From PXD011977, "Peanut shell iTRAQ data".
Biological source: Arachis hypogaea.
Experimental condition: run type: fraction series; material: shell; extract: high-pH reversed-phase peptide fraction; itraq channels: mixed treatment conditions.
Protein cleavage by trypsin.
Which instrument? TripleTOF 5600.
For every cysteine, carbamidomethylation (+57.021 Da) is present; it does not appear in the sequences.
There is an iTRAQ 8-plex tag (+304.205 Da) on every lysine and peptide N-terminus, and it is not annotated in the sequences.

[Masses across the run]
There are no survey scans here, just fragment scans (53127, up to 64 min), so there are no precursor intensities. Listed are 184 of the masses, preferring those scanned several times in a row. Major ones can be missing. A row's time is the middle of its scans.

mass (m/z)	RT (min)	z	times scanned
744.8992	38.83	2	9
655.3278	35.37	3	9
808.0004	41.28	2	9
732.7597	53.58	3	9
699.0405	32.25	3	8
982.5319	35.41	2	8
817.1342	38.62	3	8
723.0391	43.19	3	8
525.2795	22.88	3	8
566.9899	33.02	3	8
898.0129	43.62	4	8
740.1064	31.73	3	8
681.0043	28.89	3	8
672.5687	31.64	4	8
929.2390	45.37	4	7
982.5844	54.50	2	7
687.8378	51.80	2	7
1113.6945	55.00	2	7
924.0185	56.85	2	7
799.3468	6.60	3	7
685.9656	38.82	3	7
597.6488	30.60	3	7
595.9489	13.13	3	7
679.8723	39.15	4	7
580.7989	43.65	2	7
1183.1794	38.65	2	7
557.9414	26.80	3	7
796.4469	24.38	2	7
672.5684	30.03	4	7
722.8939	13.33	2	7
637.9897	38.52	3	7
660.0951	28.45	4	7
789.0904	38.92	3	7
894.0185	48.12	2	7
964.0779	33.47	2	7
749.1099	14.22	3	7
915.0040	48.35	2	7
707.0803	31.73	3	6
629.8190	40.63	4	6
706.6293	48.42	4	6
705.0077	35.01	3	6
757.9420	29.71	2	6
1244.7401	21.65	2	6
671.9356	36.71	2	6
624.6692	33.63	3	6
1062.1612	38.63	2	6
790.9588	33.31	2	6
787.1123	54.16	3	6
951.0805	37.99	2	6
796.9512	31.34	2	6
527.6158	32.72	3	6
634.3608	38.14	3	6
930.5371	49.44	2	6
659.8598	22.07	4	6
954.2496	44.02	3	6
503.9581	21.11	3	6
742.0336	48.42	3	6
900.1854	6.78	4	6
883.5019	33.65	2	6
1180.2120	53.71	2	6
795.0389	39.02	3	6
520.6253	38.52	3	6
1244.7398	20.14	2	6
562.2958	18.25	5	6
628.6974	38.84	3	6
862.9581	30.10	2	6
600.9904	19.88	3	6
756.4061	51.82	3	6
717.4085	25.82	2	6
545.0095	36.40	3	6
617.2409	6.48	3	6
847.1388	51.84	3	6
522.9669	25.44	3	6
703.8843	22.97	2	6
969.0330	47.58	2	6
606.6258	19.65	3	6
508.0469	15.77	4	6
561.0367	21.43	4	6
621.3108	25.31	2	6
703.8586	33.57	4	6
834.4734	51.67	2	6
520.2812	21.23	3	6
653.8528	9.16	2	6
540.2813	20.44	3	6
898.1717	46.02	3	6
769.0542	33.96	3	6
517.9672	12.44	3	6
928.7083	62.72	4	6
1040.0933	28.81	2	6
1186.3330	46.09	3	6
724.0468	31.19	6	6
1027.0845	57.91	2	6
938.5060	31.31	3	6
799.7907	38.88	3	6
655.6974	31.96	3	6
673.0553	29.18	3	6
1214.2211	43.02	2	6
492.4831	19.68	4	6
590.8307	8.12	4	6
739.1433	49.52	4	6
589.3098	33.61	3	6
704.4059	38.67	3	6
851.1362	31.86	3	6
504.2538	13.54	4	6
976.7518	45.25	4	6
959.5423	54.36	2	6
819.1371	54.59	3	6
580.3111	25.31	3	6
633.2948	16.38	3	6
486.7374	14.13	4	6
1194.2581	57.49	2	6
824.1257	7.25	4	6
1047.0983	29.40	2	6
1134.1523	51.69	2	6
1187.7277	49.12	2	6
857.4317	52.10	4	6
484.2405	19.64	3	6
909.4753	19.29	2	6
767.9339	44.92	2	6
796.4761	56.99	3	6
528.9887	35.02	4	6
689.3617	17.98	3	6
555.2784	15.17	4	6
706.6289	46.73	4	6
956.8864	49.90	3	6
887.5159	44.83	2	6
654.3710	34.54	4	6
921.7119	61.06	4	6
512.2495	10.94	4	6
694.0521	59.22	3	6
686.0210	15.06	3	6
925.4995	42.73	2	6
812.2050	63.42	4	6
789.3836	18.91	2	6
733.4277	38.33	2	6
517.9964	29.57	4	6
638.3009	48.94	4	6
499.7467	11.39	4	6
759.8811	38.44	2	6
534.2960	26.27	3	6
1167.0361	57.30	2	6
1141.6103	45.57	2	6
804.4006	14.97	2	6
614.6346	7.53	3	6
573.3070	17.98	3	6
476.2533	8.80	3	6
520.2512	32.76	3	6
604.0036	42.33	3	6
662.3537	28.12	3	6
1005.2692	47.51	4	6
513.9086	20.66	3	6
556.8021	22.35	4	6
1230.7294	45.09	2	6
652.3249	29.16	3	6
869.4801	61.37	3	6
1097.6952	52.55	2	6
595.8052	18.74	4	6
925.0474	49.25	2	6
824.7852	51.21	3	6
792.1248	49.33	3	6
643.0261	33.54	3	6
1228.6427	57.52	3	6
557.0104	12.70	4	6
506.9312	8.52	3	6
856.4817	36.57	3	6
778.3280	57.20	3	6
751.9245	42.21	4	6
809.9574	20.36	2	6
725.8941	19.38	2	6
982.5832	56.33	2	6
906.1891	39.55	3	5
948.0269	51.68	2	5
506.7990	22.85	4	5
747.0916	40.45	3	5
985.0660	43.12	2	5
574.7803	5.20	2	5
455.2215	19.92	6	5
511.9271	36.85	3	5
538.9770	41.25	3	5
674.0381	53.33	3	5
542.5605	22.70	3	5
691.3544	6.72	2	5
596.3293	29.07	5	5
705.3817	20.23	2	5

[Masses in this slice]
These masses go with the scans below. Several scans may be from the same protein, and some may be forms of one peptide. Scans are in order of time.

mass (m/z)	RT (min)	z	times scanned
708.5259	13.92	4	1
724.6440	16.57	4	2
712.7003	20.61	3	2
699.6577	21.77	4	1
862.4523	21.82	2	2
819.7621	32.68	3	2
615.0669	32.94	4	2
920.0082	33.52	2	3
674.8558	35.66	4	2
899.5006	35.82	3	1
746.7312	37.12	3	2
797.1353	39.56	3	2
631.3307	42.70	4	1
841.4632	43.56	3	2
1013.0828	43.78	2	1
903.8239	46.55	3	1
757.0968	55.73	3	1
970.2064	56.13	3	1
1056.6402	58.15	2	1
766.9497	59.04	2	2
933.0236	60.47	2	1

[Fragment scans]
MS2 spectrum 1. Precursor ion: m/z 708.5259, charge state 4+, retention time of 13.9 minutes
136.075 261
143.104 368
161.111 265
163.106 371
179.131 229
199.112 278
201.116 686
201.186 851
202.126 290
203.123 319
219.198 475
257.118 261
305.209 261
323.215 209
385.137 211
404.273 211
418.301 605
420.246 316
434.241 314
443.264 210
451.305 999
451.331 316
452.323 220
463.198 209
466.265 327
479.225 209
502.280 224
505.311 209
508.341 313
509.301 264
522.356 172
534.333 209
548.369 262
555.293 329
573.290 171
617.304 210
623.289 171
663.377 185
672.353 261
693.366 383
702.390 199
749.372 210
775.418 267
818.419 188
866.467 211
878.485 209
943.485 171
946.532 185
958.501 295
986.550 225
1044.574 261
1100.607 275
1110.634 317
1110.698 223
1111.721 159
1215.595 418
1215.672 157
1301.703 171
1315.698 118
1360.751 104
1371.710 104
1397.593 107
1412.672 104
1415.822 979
Best match: no confident match

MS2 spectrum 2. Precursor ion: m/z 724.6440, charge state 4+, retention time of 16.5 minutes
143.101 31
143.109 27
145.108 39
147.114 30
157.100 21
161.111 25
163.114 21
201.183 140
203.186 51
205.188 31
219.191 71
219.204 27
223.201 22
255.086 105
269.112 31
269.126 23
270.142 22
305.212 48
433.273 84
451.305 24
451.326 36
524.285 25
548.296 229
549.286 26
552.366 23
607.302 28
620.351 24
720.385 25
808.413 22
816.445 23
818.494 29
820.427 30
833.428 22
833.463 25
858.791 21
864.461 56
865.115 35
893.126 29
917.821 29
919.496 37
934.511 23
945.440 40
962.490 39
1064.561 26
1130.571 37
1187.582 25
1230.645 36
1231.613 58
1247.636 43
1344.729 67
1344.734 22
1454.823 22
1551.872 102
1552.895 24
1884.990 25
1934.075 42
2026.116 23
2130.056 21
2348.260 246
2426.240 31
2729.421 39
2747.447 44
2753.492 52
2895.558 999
Best match: QDEREPATLPSSLRPTFNTK
Estimated confidence: very strong
Protein: NADH dehydrogenase [ubiquinone] iron-sulfur protein 1, mitochondrial (Ahy_B03g062966, A0A444ZVU5)
Assigned peaks:
* 270.142 = internal PAT
* 305.212 = whole tag
* 433.273 = b1
* 451.326 = y1
* 548.296 = b2
* 552.366 = y2
* 607.302 = b8-H2O++
* 720.385 = prec-NH3++++
* 808.413 = b12++
* 833.428 = b4
* 934.511 = b14-NH3++
* 945.440 = b5-NH3
* 962.490 = b5
* 1130.571 = b7
* 1231.613 = b8
* 1344.729 = b9
* 1454.823 = y10
* 1551.872 = y11
* 1884.990 = b14
* 1934.075 = y15
* 2348.260 = y18
* 2895.558 = prec

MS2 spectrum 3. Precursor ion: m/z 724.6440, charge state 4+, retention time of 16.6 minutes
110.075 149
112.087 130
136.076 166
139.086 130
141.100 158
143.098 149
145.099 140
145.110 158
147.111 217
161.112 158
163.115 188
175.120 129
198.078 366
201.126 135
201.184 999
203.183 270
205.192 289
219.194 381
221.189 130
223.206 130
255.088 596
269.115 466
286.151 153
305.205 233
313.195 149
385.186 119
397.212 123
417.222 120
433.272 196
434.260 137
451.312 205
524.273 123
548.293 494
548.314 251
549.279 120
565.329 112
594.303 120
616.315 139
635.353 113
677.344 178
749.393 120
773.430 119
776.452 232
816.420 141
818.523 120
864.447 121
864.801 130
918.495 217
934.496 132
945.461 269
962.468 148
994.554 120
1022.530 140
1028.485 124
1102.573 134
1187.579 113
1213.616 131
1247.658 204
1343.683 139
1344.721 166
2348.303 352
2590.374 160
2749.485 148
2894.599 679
The same precursor as scan 2 and at about the same time. Recurring here: scan 2's b1, b2, b9 and y18.
Best match: QDEREPATLPSSLRPTFNTK
Estimated confidence: strong
Protein: NADH dehydrogenase [ubiquinone] iron-sulfur protein 1, mitochondrial (Ahy_B03g062966, A0A444ZVU5)
Assigned peaks:
* 112.087 = Imm-R-NH3
* 417.222 = b4++
* 433.272 = b1
* 451.312 = y1
* 548.293 = b2
* 616.315 = b8++
* 677.344 = b3
* 776.452 = y11++
* 816.420 = b4-NH3
* 934.496 = b14-NH3++
* 945.461 = b5-NH3
* 962.468 = b5
* 994.554 = y6-NH3
* 1213.616 = b8-H2O
* 1344.721 = b9
* 2348.303 = y18

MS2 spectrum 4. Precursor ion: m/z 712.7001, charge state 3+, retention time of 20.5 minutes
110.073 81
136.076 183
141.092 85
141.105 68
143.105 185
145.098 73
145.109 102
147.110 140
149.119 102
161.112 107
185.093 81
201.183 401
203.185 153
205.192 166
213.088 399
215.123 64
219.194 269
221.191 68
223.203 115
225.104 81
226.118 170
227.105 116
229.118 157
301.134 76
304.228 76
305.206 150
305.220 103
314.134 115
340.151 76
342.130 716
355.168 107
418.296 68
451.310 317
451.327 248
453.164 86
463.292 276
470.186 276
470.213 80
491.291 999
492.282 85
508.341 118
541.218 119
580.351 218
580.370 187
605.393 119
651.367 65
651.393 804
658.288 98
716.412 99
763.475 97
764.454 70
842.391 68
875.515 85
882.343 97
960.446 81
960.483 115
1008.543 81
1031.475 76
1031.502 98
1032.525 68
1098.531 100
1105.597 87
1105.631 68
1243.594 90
Best match: WPQEDAPDEIAEK
Estimated confidence: very strong
Protein: AB hydrolase-1 domain-containing protein (Ahy_A06g027397, A0A445CNK0)
Assigned peaks:
* 342.130 = internal PDE
* 451.310 = y1
* 463.292 = a1
* 470.186 = internal PQED
* 491.291 = b1
* 580.370 = y2
* 651.393 = y3
* 716.412 = b3
* 875.515 = y5-H2O
* 960.483 = b5
* 1008.543 = y6
* 1031.502 = b6
* 1105.597 = y7
* 1243.594 = b8

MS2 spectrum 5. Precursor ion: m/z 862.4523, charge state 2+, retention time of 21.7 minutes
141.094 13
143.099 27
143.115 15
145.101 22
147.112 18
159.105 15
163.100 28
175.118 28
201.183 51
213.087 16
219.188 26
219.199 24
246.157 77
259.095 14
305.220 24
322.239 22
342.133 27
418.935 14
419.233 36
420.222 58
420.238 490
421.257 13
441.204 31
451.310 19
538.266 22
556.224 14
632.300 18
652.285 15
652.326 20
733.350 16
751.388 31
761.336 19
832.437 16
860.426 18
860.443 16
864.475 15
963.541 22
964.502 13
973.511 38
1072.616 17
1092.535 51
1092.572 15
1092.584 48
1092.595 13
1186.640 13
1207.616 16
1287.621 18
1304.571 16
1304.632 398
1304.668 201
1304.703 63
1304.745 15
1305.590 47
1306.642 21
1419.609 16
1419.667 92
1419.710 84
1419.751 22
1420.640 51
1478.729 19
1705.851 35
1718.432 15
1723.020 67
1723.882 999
Best match: DPDEVLVNYEAR
Estimated confidence: very strong
Protein: peptidylprolyl isomerase (Ahy_A09g045817, A0A445BN90)
Assigned peaks:
* 175.118 = y1
* 246.157 = y2
* 420.238 = b1
* 538.266 = y4
* 733.350 = y6-H2O
* 832.437 = a5
* 860.426 = b5
* 963.541 = y8
* 973.511 = b6
* 1092.572 = y9
* 1186.640 = b8
* 1207.616 = y10
* 1287.621 = y11-NH3
* 1304.632 = y11
* 1478.729 = b10
* 1723.882 = prec

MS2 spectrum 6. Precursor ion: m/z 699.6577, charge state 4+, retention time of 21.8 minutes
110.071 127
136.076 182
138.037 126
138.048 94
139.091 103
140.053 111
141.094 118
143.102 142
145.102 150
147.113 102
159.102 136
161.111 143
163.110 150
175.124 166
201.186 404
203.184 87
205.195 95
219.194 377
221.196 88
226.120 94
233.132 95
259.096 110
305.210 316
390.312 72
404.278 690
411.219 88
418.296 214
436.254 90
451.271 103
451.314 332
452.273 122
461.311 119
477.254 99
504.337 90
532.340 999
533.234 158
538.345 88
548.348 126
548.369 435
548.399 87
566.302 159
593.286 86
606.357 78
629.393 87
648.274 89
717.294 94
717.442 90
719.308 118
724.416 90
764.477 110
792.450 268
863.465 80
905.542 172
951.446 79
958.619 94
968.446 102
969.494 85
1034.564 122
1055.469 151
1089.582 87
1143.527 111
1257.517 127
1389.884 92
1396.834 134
Best match: LNPYLESGQVKPVVDPK
Estimated confidence: very strong
Protein: Enoyl reductase (ER) domain-containing protein (Ahy_B03g062760, A0A444ZV87)
Assigned peaks:
* 136.076 = Imm-Y
* 305.210 = whole tag
* 418.296 = b1
* 451.314 = y1
* 504.337 = a2
* 532.340 = b2
* 548.369 = y2
* 629.393 = b3
* 792.450 = b4
* 905.542 = b5
* 1034.564 = b6

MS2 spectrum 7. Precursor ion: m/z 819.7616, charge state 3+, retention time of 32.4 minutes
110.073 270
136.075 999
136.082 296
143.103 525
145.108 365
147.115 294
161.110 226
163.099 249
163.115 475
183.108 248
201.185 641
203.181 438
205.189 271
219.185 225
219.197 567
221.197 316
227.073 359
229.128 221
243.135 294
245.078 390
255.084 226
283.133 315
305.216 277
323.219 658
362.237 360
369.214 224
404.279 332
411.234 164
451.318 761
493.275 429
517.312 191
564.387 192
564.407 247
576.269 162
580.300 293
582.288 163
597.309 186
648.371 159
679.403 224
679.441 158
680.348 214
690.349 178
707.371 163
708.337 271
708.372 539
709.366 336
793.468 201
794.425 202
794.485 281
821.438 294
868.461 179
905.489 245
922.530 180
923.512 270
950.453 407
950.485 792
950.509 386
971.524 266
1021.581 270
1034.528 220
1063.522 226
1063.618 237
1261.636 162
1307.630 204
Best match: GMSQLELEDEVQDDLK
Estimated confidence: very strong
Protein: Coatomer subunit beta (Ahy_A09g046749, A0A445BQU1)
Assigned peaks:
* 362.237 = b1
* 451.318 = y1
* 493.275 = b2
* 564.407 = y2
* 580.300 = b3
* 679.441 = y3
* 690.349 = b4-H2O
* 708.372 = b4
* 821.438 = b5
* 905.489 = y5-NH3
* 922.530 = y5
* 950.485 = b6
* 1021.581 = y6
* 1307.630 = b9

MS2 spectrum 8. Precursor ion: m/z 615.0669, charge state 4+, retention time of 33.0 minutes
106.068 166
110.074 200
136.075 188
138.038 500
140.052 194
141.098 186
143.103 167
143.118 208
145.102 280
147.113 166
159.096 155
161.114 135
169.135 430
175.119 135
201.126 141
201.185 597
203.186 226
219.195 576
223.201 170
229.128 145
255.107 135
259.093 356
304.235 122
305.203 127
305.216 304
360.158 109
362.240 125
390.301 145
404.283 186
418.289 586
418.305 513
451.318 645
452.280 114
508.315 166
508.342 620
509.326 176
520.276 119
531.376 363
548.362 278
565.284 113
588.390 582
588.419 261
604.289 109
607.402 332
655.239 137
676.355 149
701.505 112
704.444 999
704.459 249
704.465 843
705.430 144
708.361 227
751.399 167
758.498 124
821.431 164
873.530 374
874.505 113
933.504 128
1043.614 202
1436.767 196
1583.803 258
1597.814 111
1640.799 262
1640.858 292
Same neutral mass as scan 7, at another charge. Shared peaks include that scan's b1, b4 and y1.
Best match: GMSQLELEDEVQDDLK
Estimated confidence: weak
Protein: Coatomer subunit beta (Ahy_A09g046749, A0A445BQU1), if the peptide is right
Assigned peaks:
* 362.240 = b1
* 451.318 = y1
* 708.361 = b4

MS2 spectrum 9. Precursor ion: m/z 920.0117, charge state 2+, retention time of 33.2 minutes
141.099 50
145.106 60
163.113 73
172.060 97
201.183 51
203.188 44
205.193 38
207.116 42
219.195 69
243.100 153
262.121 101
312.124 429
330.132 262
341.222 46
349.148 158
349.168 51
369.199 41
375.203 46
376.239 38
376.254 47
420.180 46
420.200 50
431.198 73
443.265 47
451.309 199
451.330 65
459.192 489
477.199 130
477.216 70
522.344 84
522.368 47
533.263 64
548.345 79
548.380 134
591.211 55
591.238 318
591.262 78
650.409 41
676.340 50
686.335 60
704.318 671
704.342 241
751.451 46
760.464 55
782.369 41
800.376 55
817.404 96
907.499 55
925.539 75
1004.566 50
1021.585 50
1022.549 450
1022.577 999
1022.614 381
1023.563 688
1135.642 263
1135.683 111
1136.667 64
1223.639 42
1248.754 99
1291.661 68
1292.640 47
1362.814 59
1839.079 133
Best match: AWVVGDPFDPK
Estimated confidence: strong
Protein: Aldehyde dehydrogenase 1 (Ahy_B05g074906, A0A444Z013)
Assigned peaks:
* 376.254 = b1
* 548.380 = y2
* 760.464 = b4
* 1022.549 = y6
* 1291.661 = b9

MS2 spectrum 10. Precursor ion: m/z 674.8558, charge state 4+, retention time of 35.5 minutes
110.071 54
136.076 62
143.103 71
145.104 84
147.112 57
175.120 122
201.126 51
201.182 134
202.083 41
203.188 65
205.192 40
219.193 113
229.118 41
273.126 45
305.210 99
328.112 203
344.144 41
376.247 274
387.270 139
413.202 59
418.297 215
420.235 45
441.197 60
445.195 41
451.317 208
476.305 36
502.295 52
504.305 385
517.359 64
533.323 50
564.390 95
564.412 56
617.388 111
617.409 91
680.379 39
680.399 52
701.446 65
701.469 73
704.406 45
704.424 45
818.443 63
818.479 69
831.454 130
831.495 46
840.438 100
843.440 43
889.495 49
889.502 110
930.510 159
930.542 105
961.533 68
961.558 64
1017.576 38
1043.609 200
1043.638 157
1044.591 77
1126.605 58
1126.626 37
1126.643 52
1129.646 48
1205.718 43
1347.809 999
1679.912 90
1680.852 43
Best match: AQISNAQPDDLIDFYHLK
Estimated confidence: very strong
Protein: Coatomer subunit beta (Ahy_A09g046749, A0A445BQU1)
Assigned peaks:
* 110.071 = Imm-H
* 136.076 = Imm-Y
* 305.210 = whole tag
* 328.112 = internal PDD
* 344.144 = internal DDL
* 376.247 = b1
* 441.197 = internal PDDL
* 451.317 = y1
* 476.305 = a2
* 504.305 = b2
* 564.412 = y2
* 617.388 = b3
* 701.469 = y3
* 704.424 = b4
* 818.479 = b5
* 831.454 = y11-H2O++
* 840.438 = y11++
* 889.502 = b6
* 1017.576 = b7
* 1126.626 = y6
* 1679.912 = y11

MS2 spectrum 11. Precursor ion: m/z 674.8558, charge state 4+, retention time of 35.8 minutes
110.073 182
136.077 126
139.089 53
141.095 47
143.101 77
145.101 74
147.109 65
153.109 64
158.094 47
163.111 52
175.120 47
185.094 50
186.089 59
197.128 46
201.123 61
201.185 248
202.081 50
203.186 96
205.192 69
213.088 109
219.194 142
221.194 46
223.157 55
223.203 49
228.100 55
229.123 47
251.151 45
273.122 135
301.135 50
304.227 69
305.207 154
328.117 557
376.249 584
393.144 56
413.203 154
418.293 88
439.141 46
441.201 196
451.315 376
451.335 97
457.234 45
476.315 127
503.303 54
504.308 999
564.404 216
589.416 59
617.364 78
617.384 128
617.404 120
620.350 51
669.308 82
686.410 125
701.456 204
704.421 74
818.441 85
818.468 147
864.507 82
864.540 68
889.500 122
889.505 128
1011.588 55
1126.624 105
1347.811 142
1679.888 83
The same precursor as scan 10 and at about the same time. Shared peaks include scan 10's b4, b5, b6, y1, y2, y3, y6 and y11.
Best match: AQISNAQPDDLIDFYHLK
Estimated confidence: very strong
Protein: Coatomer subunit beta (Ahy_A09g046749, A0A445BQU1)
Assigned peaks:
* 110.073 = Imm-H
* 136.077 = Imm-Y
* 201.123 = internal IS
* 202.081 = internal SN
* 213.088 = internal PD
* 251.151 = internal HL
* 376.249 = b1
* 451.315 = y1
* 476.315 = a2
* 504.308 = b2
* 564.404 = y2
* 617.384 = b3
* 620.350 = y7++
* 669.308 = internal PDDLID
* 686.410 = b4-H2O
* 701.456 = y3
* 704.421 = b4
* 818.468 = b5
* 864.540 = y4
* 889.505 = b6
* 1011.588 = y5
* 1126.624 = y6
* 1679.888 = y11

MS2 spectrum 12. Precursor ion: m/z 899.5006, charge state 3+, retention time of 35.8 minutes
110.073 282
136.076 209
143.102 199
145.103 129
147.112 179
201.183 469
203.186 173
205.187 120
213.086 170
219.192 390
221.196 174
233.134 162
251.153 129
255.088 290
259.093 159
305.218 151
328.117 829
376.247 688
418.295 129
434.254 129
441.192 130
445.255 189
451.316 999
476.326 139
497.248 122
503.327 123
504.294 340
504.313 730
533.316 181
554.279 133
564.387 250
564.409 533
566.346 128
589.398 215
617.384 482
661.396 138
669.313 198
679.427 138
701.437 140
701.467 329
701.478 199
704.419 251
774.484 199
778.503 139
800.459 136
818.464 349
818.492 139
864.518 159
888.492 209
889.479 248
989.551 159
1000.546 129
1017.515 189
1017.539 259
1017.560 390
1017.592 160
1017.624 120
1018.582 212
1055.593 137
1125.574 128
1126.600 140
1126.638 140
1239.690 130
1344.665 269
The same neutral mass as scan 10, at another charge and at about the same time. Shared peaks include that scan's b3, b4, b5, b7, y1, y2, y3 and y6.
Best match: AQISNAQPDDLIDFYHLK
Estimated confidence: very strong
Protein: Coatomer subunit beta (Ahy_A09g046749, A0A445BQU1)
Assigned peaks:
* 110.073 = Imm-H
* 136.076 = Imm-Y
* 213.086 = internal PD
* 376.247 = b1
* 451.316 = y1
* 504.313 = b2
* 554.279 = internal PDDLI
* 564.409 = y2
* 589.398 = a3
* 617.384 = b3
* 701.467 = y3
* 704.419 = b4
* 800.459 = b5-H2O
* 818.464 = b5
* 864.518 = y4
* 1000.546 = b7-NH3
* 1017.560 = b7
* 1126.638 = y6
* 1239.690 = y7
* 1344.665 = b10

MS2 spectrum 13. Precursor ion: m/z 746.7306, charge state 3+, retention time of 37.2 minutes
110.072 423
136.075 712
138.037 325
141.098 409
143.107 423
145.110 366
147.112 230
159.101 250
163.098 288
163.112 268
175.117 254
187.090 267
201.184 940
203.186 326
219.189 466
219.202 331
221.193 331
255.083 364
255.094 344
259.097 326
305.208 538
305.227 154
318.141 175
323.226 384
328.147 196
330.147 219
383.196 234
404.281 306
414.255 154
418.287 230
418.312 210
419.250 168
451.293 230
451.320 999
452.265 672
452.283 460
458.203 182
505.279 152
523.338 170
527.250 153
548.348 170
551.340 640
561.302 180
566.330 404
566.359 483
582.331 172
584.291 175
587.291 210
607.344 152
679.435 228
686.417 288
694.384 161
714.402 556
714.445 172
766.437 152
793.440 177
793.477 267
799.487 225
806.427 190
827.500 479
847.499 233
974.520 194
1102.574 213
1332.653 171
Best match: FVYLM[Oxidation]GADDINLDK
Estimated confidence: very strong
Protein: NADH dehydrogenase [ubiquinone] iron-sulfur protein 1, mitochondrial (Ahy_B03g062966, A0A444ZVU5)
Assigned peaks:
* 136.075 = Imm-Y
* 451.320 = y1
* 452.283 = b1
* 551.340 = b2
* 679.435 = y3
* 686.417 = a3
* 714.402 = b3
* 793.477 = y4
* 827.500 = b4
* 974.520 = b5
* 1102.574 = b7
* 1332.653 = b9

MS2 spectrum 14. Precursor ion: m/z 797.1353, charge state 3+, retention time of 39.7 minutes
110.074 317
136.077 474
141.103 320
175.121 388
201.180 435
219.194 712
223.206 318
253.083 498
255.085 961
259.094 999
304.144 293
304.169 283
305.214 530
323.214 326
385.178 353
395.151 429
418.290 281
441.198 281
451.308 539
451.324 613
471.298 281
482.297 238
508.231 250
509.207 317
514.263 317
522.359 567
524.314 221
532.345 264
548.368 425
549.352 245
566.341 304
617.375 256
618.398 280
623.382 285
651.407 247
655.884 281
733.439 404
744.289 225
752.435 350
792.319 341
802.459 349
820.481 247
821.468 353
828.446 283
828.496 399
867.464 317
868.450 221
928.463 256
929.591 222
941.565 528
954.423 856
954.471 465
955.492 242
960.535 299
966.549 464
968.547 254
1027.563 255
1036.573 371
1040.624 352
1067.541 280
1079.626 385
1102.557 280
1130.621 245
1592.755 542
Best match: LAAGPNIVGNVIVDETAK
Estimated confidence: very strong
Protein: mannose-1-phosphate guanylyltransferase (Ahy_A03g011404, A0A445DQQ8)
Assigned peaks:
* 305.214 = whole tag
* 418.290 = b1
* 451.324 = y1
* 522.359 = y2
* 752.435 = y4
* 828.496 = b6
* 867.464 = y5
* 941.565 = b7
* 966.549 = y6
* 1040.624 = b8
* 1079.626 = y7

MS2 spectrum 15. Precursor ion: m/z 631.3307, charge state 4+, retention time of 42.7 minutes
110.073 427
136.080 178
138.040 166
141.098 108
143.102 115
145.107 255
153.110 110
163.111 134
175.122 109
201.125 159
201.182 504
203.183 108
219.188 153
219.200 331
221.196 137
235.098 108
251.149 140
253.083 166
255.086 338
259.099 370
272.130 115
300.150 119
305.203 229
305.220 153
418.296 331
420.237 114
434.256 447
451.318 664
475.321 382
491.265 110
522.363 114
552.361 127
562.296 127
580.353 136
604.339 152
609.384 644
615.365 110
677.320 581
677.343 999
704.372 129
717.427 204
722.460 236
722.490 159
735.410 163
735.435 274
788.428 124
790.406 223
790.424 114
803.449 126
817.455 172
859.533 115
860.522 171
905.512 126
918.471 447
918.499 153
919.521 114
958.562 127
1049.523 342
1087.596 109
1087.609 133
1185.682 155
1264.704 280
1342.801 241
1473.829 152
Best match: EQDIQMMLAAEVHLGTK
Estimated confidence: very strong
Protein: Small ribosomal subunit protein uS2 (Ahy_A07g036017, A0A445CF09)
Assigned peaks:
* 110.073 = Imm-H
* 305.203 = y3++
* 434.256 = b1
* 451.318 = y1
* 552.361 = y2
* 609.384 = y3
* 615.365 = y9++
* 677.343 = b3
* 722.460 = y4
* 790.424 = b4
* 859.533 = y5
* 918.471 = b5
* 1049.523 = b6
* 1342.801 = y10
* 1473.829 = y11

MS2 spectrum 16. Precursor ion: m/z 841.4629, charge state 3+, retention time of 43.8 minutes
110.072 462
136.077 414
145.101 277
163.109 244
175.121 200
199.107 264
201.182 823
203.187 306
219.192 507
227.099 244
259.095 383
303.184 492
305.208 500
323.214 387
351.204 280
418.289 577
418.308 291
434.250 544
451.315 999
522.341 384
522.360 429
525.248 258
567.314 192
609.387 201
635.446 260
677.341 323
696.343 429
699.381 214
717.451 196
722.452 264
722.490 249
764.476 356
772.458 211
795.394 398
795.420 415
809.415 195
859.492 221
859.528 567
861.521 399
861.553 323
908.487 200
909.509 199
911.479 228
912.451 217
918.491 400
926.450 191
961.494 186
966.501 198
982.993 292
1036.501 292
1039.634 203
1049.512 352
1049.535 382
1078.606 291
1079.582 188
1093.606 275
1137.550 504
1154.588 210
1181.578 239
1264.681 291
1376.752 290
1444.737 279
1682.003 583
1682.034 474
The same neutral mass as scan 15, in a different charge state. Recurring here: that scan's b1, b3, b5, b6, y1, y3 and y5.
Best match: EQDIQMMLAAEVHLGTK
Estimated confidence: strong
Protein: Small ribosomal subunit protein uS2 (Ahy_A07g036017, A0A445CF09)
Assigned peaks:
* 110.072 = Imm-H
* 434.250 = b1
* 451.315 = y1
* 609.387 = y3
* 677.341 = b3
* 859.528 = y5
* 918.491 = b5
* 1049.535 = b6

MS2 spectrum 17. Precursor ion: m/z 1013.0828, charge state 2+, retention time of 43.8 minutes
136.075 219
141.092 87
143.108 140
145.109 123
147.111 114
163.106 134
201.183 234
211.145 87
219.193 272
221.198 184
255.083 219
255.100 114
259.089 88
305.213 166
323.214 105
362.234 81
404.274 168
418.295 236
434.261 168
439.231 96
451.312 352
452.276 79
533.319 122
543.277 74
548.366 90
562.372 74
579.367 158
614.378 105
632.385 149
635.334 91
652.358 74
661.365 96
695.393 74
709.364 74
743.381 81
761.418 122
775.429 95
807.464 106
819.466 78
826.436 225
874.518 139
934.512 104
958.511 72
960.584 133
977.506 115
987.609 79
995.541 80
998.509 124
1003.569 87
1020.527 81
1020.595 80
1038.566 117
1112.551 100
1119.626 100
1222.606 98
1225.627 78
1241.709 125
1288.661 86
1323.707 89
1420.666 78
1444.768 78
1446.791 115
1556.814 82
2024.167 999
Best match: EVVELLTTAADGAK
Estimated confidence: very strong
Protein: Trafficking protein particle complex II-specific subunit (Ahy_B06g085635, A0A444YV62)
Assigned peaks:
* 305.213 = whole tag
* 434.261 = b1
* 451.312 = y1
* 533.319 = b2
* 579.367 = y3
* 614.378 = b3-H2O
* 632.385 = b3
* 761.418 = b4
* 819.466 = y6-NH3
* 874.518 = b5
* 987.609 = b6
* 1038.566 = y8
* 1446.791 = b11
* 1556.814 = b13-H2O

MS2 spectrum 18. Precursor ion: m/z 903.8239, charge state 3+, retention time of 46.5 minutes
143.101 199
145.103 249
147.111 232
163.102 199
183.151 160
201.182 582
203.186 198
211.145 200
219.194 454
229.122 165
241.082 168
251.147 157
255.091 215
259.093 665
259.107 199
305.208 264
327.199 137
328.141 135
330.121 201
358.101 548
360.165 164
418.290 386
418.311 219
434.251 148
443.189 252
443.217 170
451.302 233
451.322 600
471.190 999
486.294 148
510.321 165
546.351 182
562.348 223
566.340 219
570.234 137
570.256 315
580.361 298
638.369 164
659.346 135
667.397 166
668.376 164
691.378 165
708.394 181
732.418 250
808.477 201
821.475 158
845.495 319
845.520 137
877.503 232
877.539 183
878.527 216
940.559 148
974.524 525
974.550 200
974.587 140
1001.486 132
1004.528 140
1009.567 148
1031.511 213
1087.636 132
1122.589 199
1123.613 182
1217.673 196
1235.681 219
Best match: IQEGLELEEEDVEALQEK
Estimated confidence: very strong
Protein: Micro-fibrillar-associated protein 1 C-terminal domain-containing protein (Ahy_B03g068765, A0A445AAR6)
Assigned peaks:
* 418.290 = b1
* 451.322 = y1
* 546.351 = b2
* 562.348 = y2-H2O
* 580.361 = y2
* 732.418 = b4
* 845.495 = b5
* 974.550 = b6
* 1087.636 = b7
* 1217.673 = y8-H2O
* 1235.681 = y8

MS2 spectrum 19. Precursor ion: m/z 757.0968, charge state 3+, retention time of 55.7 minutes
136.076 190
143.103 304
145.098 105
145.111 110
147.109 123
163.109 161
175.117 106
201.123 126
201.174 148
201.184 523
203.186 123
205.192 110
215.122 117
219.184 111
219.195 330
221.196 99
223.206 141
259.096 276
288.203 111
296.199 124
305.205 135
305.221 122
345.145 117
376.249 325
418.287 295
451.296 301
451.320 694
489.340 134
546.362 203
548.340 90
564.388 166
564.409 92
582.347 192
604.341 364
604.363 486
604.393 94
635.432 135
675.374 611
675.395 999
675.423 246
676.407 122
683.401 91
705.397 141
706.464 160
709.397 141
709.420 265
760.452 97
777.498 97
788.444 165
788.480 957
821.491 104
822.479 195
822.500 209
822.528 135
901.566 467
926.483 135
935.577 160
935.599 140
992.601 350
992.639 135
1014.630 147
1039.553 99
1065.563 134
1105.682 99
Best match: ALDAIILSEIDQTMK
Estimated confidence: very strong
Protein: DUF1421 domain-containing protein (Ahy_A05g023469, A0A445D3F1)
Assigned peaks:
* 376.249 = b1
* 451.320 = y1
* 489.340 = b2
* 604.363 = b3
* 675.395 = b4
* 683.401 = y3
* 788.480 = b5
* 901.566 = b6
* 926.483 = y5

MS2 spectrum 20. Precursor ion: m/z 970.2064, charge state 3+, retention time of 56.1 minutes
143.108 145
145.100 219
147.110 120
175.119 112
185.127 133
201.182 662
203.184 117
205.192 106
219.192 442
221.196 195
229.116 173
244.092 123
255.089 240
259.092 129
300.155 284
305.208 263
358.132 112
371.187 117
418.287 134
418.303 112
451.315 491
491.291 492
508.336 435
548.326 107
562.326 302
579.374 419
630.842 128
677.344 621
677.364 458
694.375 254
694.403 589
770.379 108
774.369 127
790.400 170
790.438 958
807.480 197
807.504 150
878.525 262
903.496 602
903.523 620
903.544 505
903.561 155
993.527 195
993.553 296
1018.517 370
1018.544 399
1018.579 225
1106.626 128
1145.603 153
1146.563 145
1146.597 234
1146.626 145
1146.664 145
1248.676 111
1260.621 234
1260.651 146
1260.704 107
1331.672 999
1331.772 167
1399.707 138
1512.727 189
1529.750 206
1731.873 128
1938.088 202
Best match: WADLIDQNASELAALDAIDAGK
Estimated confidence: very strong
Protein: Aldehyde dehydrogenase 1 (Ahy_B05g074906, A0A444Z013)
Assigned peaks:
* 185.127 = internal LA
* 229.116 = internal DL
* 244.092 = internal DQ
* 300.155 = internal ADL
* 305.208 = whole tag
* 358.132 = internal DQN
* 451.315 = y1
* 491.291 = b1
* 508.336 = y2
* 562.326 = b2
* 579.374 = y3
* 677.364 = b3
* 694.403 = y4
* 790.438 = b4
* 807.480 = y5
* 878.525 = y6
* 903.523 = b5
* 993.553 = y7
* 1018.544 = b6
* 1106.626 = y8
* 1146.597 = b7
* 1260.651 = b8
* 1331.672 = b9
* 1529.750 = b11-H2O
* 1731.873 = b13

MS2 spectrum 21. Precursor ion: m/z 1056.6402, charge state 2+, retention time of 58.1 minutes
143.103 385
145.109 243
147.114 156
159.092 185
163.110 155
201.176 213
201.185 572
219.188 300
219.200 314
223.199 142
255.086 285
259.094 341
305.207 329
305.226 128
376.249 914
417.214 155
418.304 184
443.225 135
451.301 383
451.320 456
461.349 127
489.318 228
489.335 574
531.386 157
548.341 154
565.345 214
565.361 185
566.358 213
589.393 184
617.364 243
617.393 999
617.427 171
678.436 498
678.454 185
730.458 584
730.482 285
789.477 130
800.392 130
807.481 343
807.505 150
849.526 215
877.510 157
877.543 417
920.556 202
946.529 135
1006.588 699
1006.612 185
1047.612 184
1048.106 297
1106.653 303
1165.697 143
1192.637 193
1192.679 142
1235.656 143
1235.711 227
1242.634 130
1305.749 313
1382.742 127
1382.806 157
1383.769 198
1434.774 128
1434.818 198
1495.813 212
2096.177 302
Best match: ALQLFEWLELNK
Estimated confidence: very strong
Protein: Pentacotripeptide-repeat region of PRORP domain-containing protein (Ahy_A02g007817, A0A445EDI2)
Assigned peaks:
* 159.092 = Imm-W
* 376.249 = b1
* 451.320 = y1
* 489.335 = b2
* 548.341 = y2-NH3
* 565.361 = y2
* 589.393 = a3
* 617.393 = b3
* 678.454 = y3
* 730.482 = b4
* 789.477 = y4-H2O
* 807.481 = y4
* 877.543 = b5
* 920.556 = y5
* 1006.588 = b6
* 1047.612 = prec-H2O++
* 1048.106 = prec-NH3++
* 1106.653 = y6
* 1192.679 = b7
* 1235.711 = y7
* 1305.749 = b8
* 1382.742 = y8
* 1434.774 = b9

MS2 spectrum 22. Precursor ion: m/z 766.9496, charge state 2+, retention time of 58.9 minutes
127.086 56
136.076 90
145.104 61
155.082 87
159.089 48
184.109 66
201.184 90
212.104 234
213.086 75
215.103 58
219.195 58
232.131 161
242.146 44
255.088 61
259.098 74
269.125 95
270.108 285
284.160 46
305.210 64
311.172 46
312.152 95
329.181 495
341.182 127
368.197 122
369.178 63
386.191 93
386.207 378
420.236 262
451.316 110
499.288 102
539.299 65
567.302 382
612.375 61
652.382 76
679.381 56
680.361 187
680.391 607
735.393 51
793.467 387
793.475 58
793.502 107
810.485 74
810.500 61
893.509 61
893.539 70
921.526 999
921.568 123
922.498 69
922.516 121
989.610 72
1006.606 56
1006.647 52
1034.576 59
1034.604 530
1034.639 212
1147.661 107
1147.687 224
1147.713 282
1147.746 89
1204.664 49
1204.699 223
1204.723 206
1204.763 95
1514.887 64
Best match: DFLLQLLGPNV
Estimated confidence: very strong
Protein: Annexin (Ahy_B05g075570, A0A444Z1H2)
Assigned peaks:
* 127.086 = internal GP-CO
* 155.082 = internal GP
* 184.109 = internal PN-CO
* 212.104 = internal PN
* 215.103 = y2-NH3
* 232.131 = y2
* 269.125 = internal GPN
* 305.210 = whole tag
* 311.172 = y3-H2O
* 312.152 = y3-NH3
* 329.181 = y3
* 369.178 = y4-NH3
* 386.207 = y4
* 420.236 = b1
* 499.288 = y5
* 567.302 = b2
* 612.375 = y6
* 680.391 = b3
* 793.475 = b4
* 893.539 = a5
* 921.526 = b5
* 1034.604 = b6
* 1147.713 = b7
* 1204.723 = b8

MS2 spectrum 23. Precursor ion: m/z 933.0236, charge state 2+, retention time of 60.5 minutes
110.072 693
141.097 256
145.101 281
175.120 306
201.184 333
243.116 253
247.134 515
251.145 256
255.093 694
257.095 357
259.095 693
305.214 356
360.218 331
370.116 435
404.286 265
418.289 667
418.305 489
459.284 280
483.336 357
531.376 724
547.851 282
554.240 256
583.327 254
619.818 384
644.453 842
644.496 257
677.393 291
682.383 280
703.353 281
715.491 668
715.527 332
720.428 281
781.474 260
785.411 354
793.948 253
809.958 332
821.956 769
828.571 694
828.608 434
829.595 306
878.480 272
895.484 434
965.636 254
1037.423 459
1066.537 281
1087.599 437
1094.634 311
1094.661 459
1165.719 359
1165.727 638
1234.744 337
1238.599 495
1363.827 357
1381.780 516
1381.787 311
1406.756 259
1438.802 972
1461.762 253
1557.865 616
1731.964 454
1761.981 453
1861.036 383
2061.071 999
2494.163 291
Best match: LLLAIHEASEGFGFG
Estimated confidence: very strong
Protein: HECT-type E3 ubiquitin transferase (Ahy_B03g062033, A0A444ZT46)
Assigned peaks:
* 110.072 = Imm-H
* 418.289 = b1
* 531.376 = b2
* 547.851 = b7++
* 644.453 = b3
* 682.383 = b10-H2O++
* 715.491 = b4
* 821.956 = b13++
* 828.571 = b5
* 895.484 = b14++
* 965.636 = b6
* 1037.423 = y10
* 1094.661 = b7
* 1165.727 = b8
* 1234.744 = b9-H2O
* 1381.787 = b10
* 1438.802 = b11

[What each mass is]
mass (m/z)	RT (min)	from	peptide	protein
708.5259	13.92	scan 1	unknown	-
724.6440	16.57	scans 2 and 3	QDEREPATLPSSLRPTFNTK	NADH dehydrogenase [ubiquinone] iron-sulfur protein 1, mitochondrial (A0A444ZVU5)
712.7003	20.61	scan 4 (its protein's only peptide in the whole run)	WPQEDAPDEIAEK	AB hydrolase-1 domain-containing protein (A0A445CNK0) (rests on one peptide)
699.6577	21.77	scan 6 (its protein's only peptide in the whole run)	LNPYLESGQVKPVVDPK	Enoyl reductase (ER) domain-containing protein (A0A444ZV87) (rests on one peptide)
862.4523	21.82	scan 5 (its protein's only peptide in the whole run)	DPDEVLVNYEAR	peptidylprolyl isomerase (A0A445BN90) (rests on one peptide)
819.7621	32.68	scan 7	GMSQLELEDEVQDDLK	Coatomer subunit beta (A0A445BQU1)
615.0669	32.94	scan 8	GMSQLELEDEVQDDLK (uncertain)	Coatomer subunit beta (A0A445BQU1), if the peptide is right
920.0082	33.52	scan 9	AWVVGDPFDPK	Aldehyde dehydrogenase 1 (A0A444Z013)
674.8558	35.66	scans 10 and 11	AQISNAQPDDLIDFYHLK	Coatomer subunit beta (A0A445BQU1)
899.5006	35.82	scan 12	AQISNAQPDDLIDFYHLK	Coatomer subunit beta (A0A445BQU1)
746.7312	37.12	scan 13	FVYLM[Oxidation]GADDINLDK	NADH dehydrogenase [ubiquinone] iron-sulfur protein 1, mitochondrial (A0A444ZVU5)
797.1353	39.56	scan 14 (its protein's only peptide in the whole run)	LAAGPNIVGNVIVDETAK	mannose-1-phosphate guanylyltransferase (A0A445DQQ8) (rests on one peptide)
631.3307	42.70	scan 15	EQDIQMMLAAEVHLGTK	Small ribosomal subunit protein uS2 (A0A445CF09)
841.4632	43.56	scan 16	EQDIQMMLAAEVHLGTK	Small ribosomal subunit protein uS2 (A0A445CF09)
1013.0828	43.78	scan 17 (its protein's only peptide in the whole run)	EVVELLTTAADGAK	Trafficking protein particle complex II-specific subunit (A0A444YV62) (rests on one peptide)
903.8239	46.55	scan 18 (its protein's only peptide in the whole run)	IQEGLELEEEDVEALQEK	Micro-fibrillar-associated protein 1 C-terminal domain-containing protein (A0A445AAR6) (rests on one peptide)
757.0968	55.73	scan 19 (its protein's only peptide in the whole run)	ALDAIILSEIDQTMK	DUF1421 domain-containing protein (A0A445D3F1) (rests on one peptide)
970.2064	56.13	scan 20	WADLIDQNASELAALDAIDAGK	Aldehyde dehydrogenase 1 (A0A444Z013)
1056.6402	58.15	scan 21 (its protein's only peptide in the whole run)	ALQLFEWLELNK	Pentacotripeptide-repeat region of PRORP domain-containing protein (A0A445EDI2) (rests on one peptide)
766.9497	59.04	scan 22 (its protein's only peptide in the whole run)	DFLLQLLGPNV	Annexin (A0A444Z1H2) (rests on one peptide)
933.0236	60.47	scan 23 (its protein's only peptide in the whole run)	LLLAIHEASEGFGFG	HECT-type E3 ubiquitin transferase (A0A444ZT46) (rests on one peptide)

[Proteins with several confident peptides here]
- Scans 2, 3 and 13: 2 peptides of NADH dehydrogenase [ubiquinone] iron-sulfur protein 1, mitochondrial (Ahy_B03g062966, A0A444ZVU5). These scans cover residues 492-505 and 602-621 of its 656 residues.
- Scans 7, 10, 11 and 12: 2 peptides of Coatomer subunit beta (Ahy_A09g046749, A0A445BQU1). These scans cover residues 664-681 and 685-700 of its 951 residues. Scan 8 may belong here too.
- Scans 9 and 20: 2 peptides of Aldehyde dehydrogenase 1 (Ahy_B05g074906, A0A444Z013). These scans cover residues 89-110 and 326-336 of its 499 residues.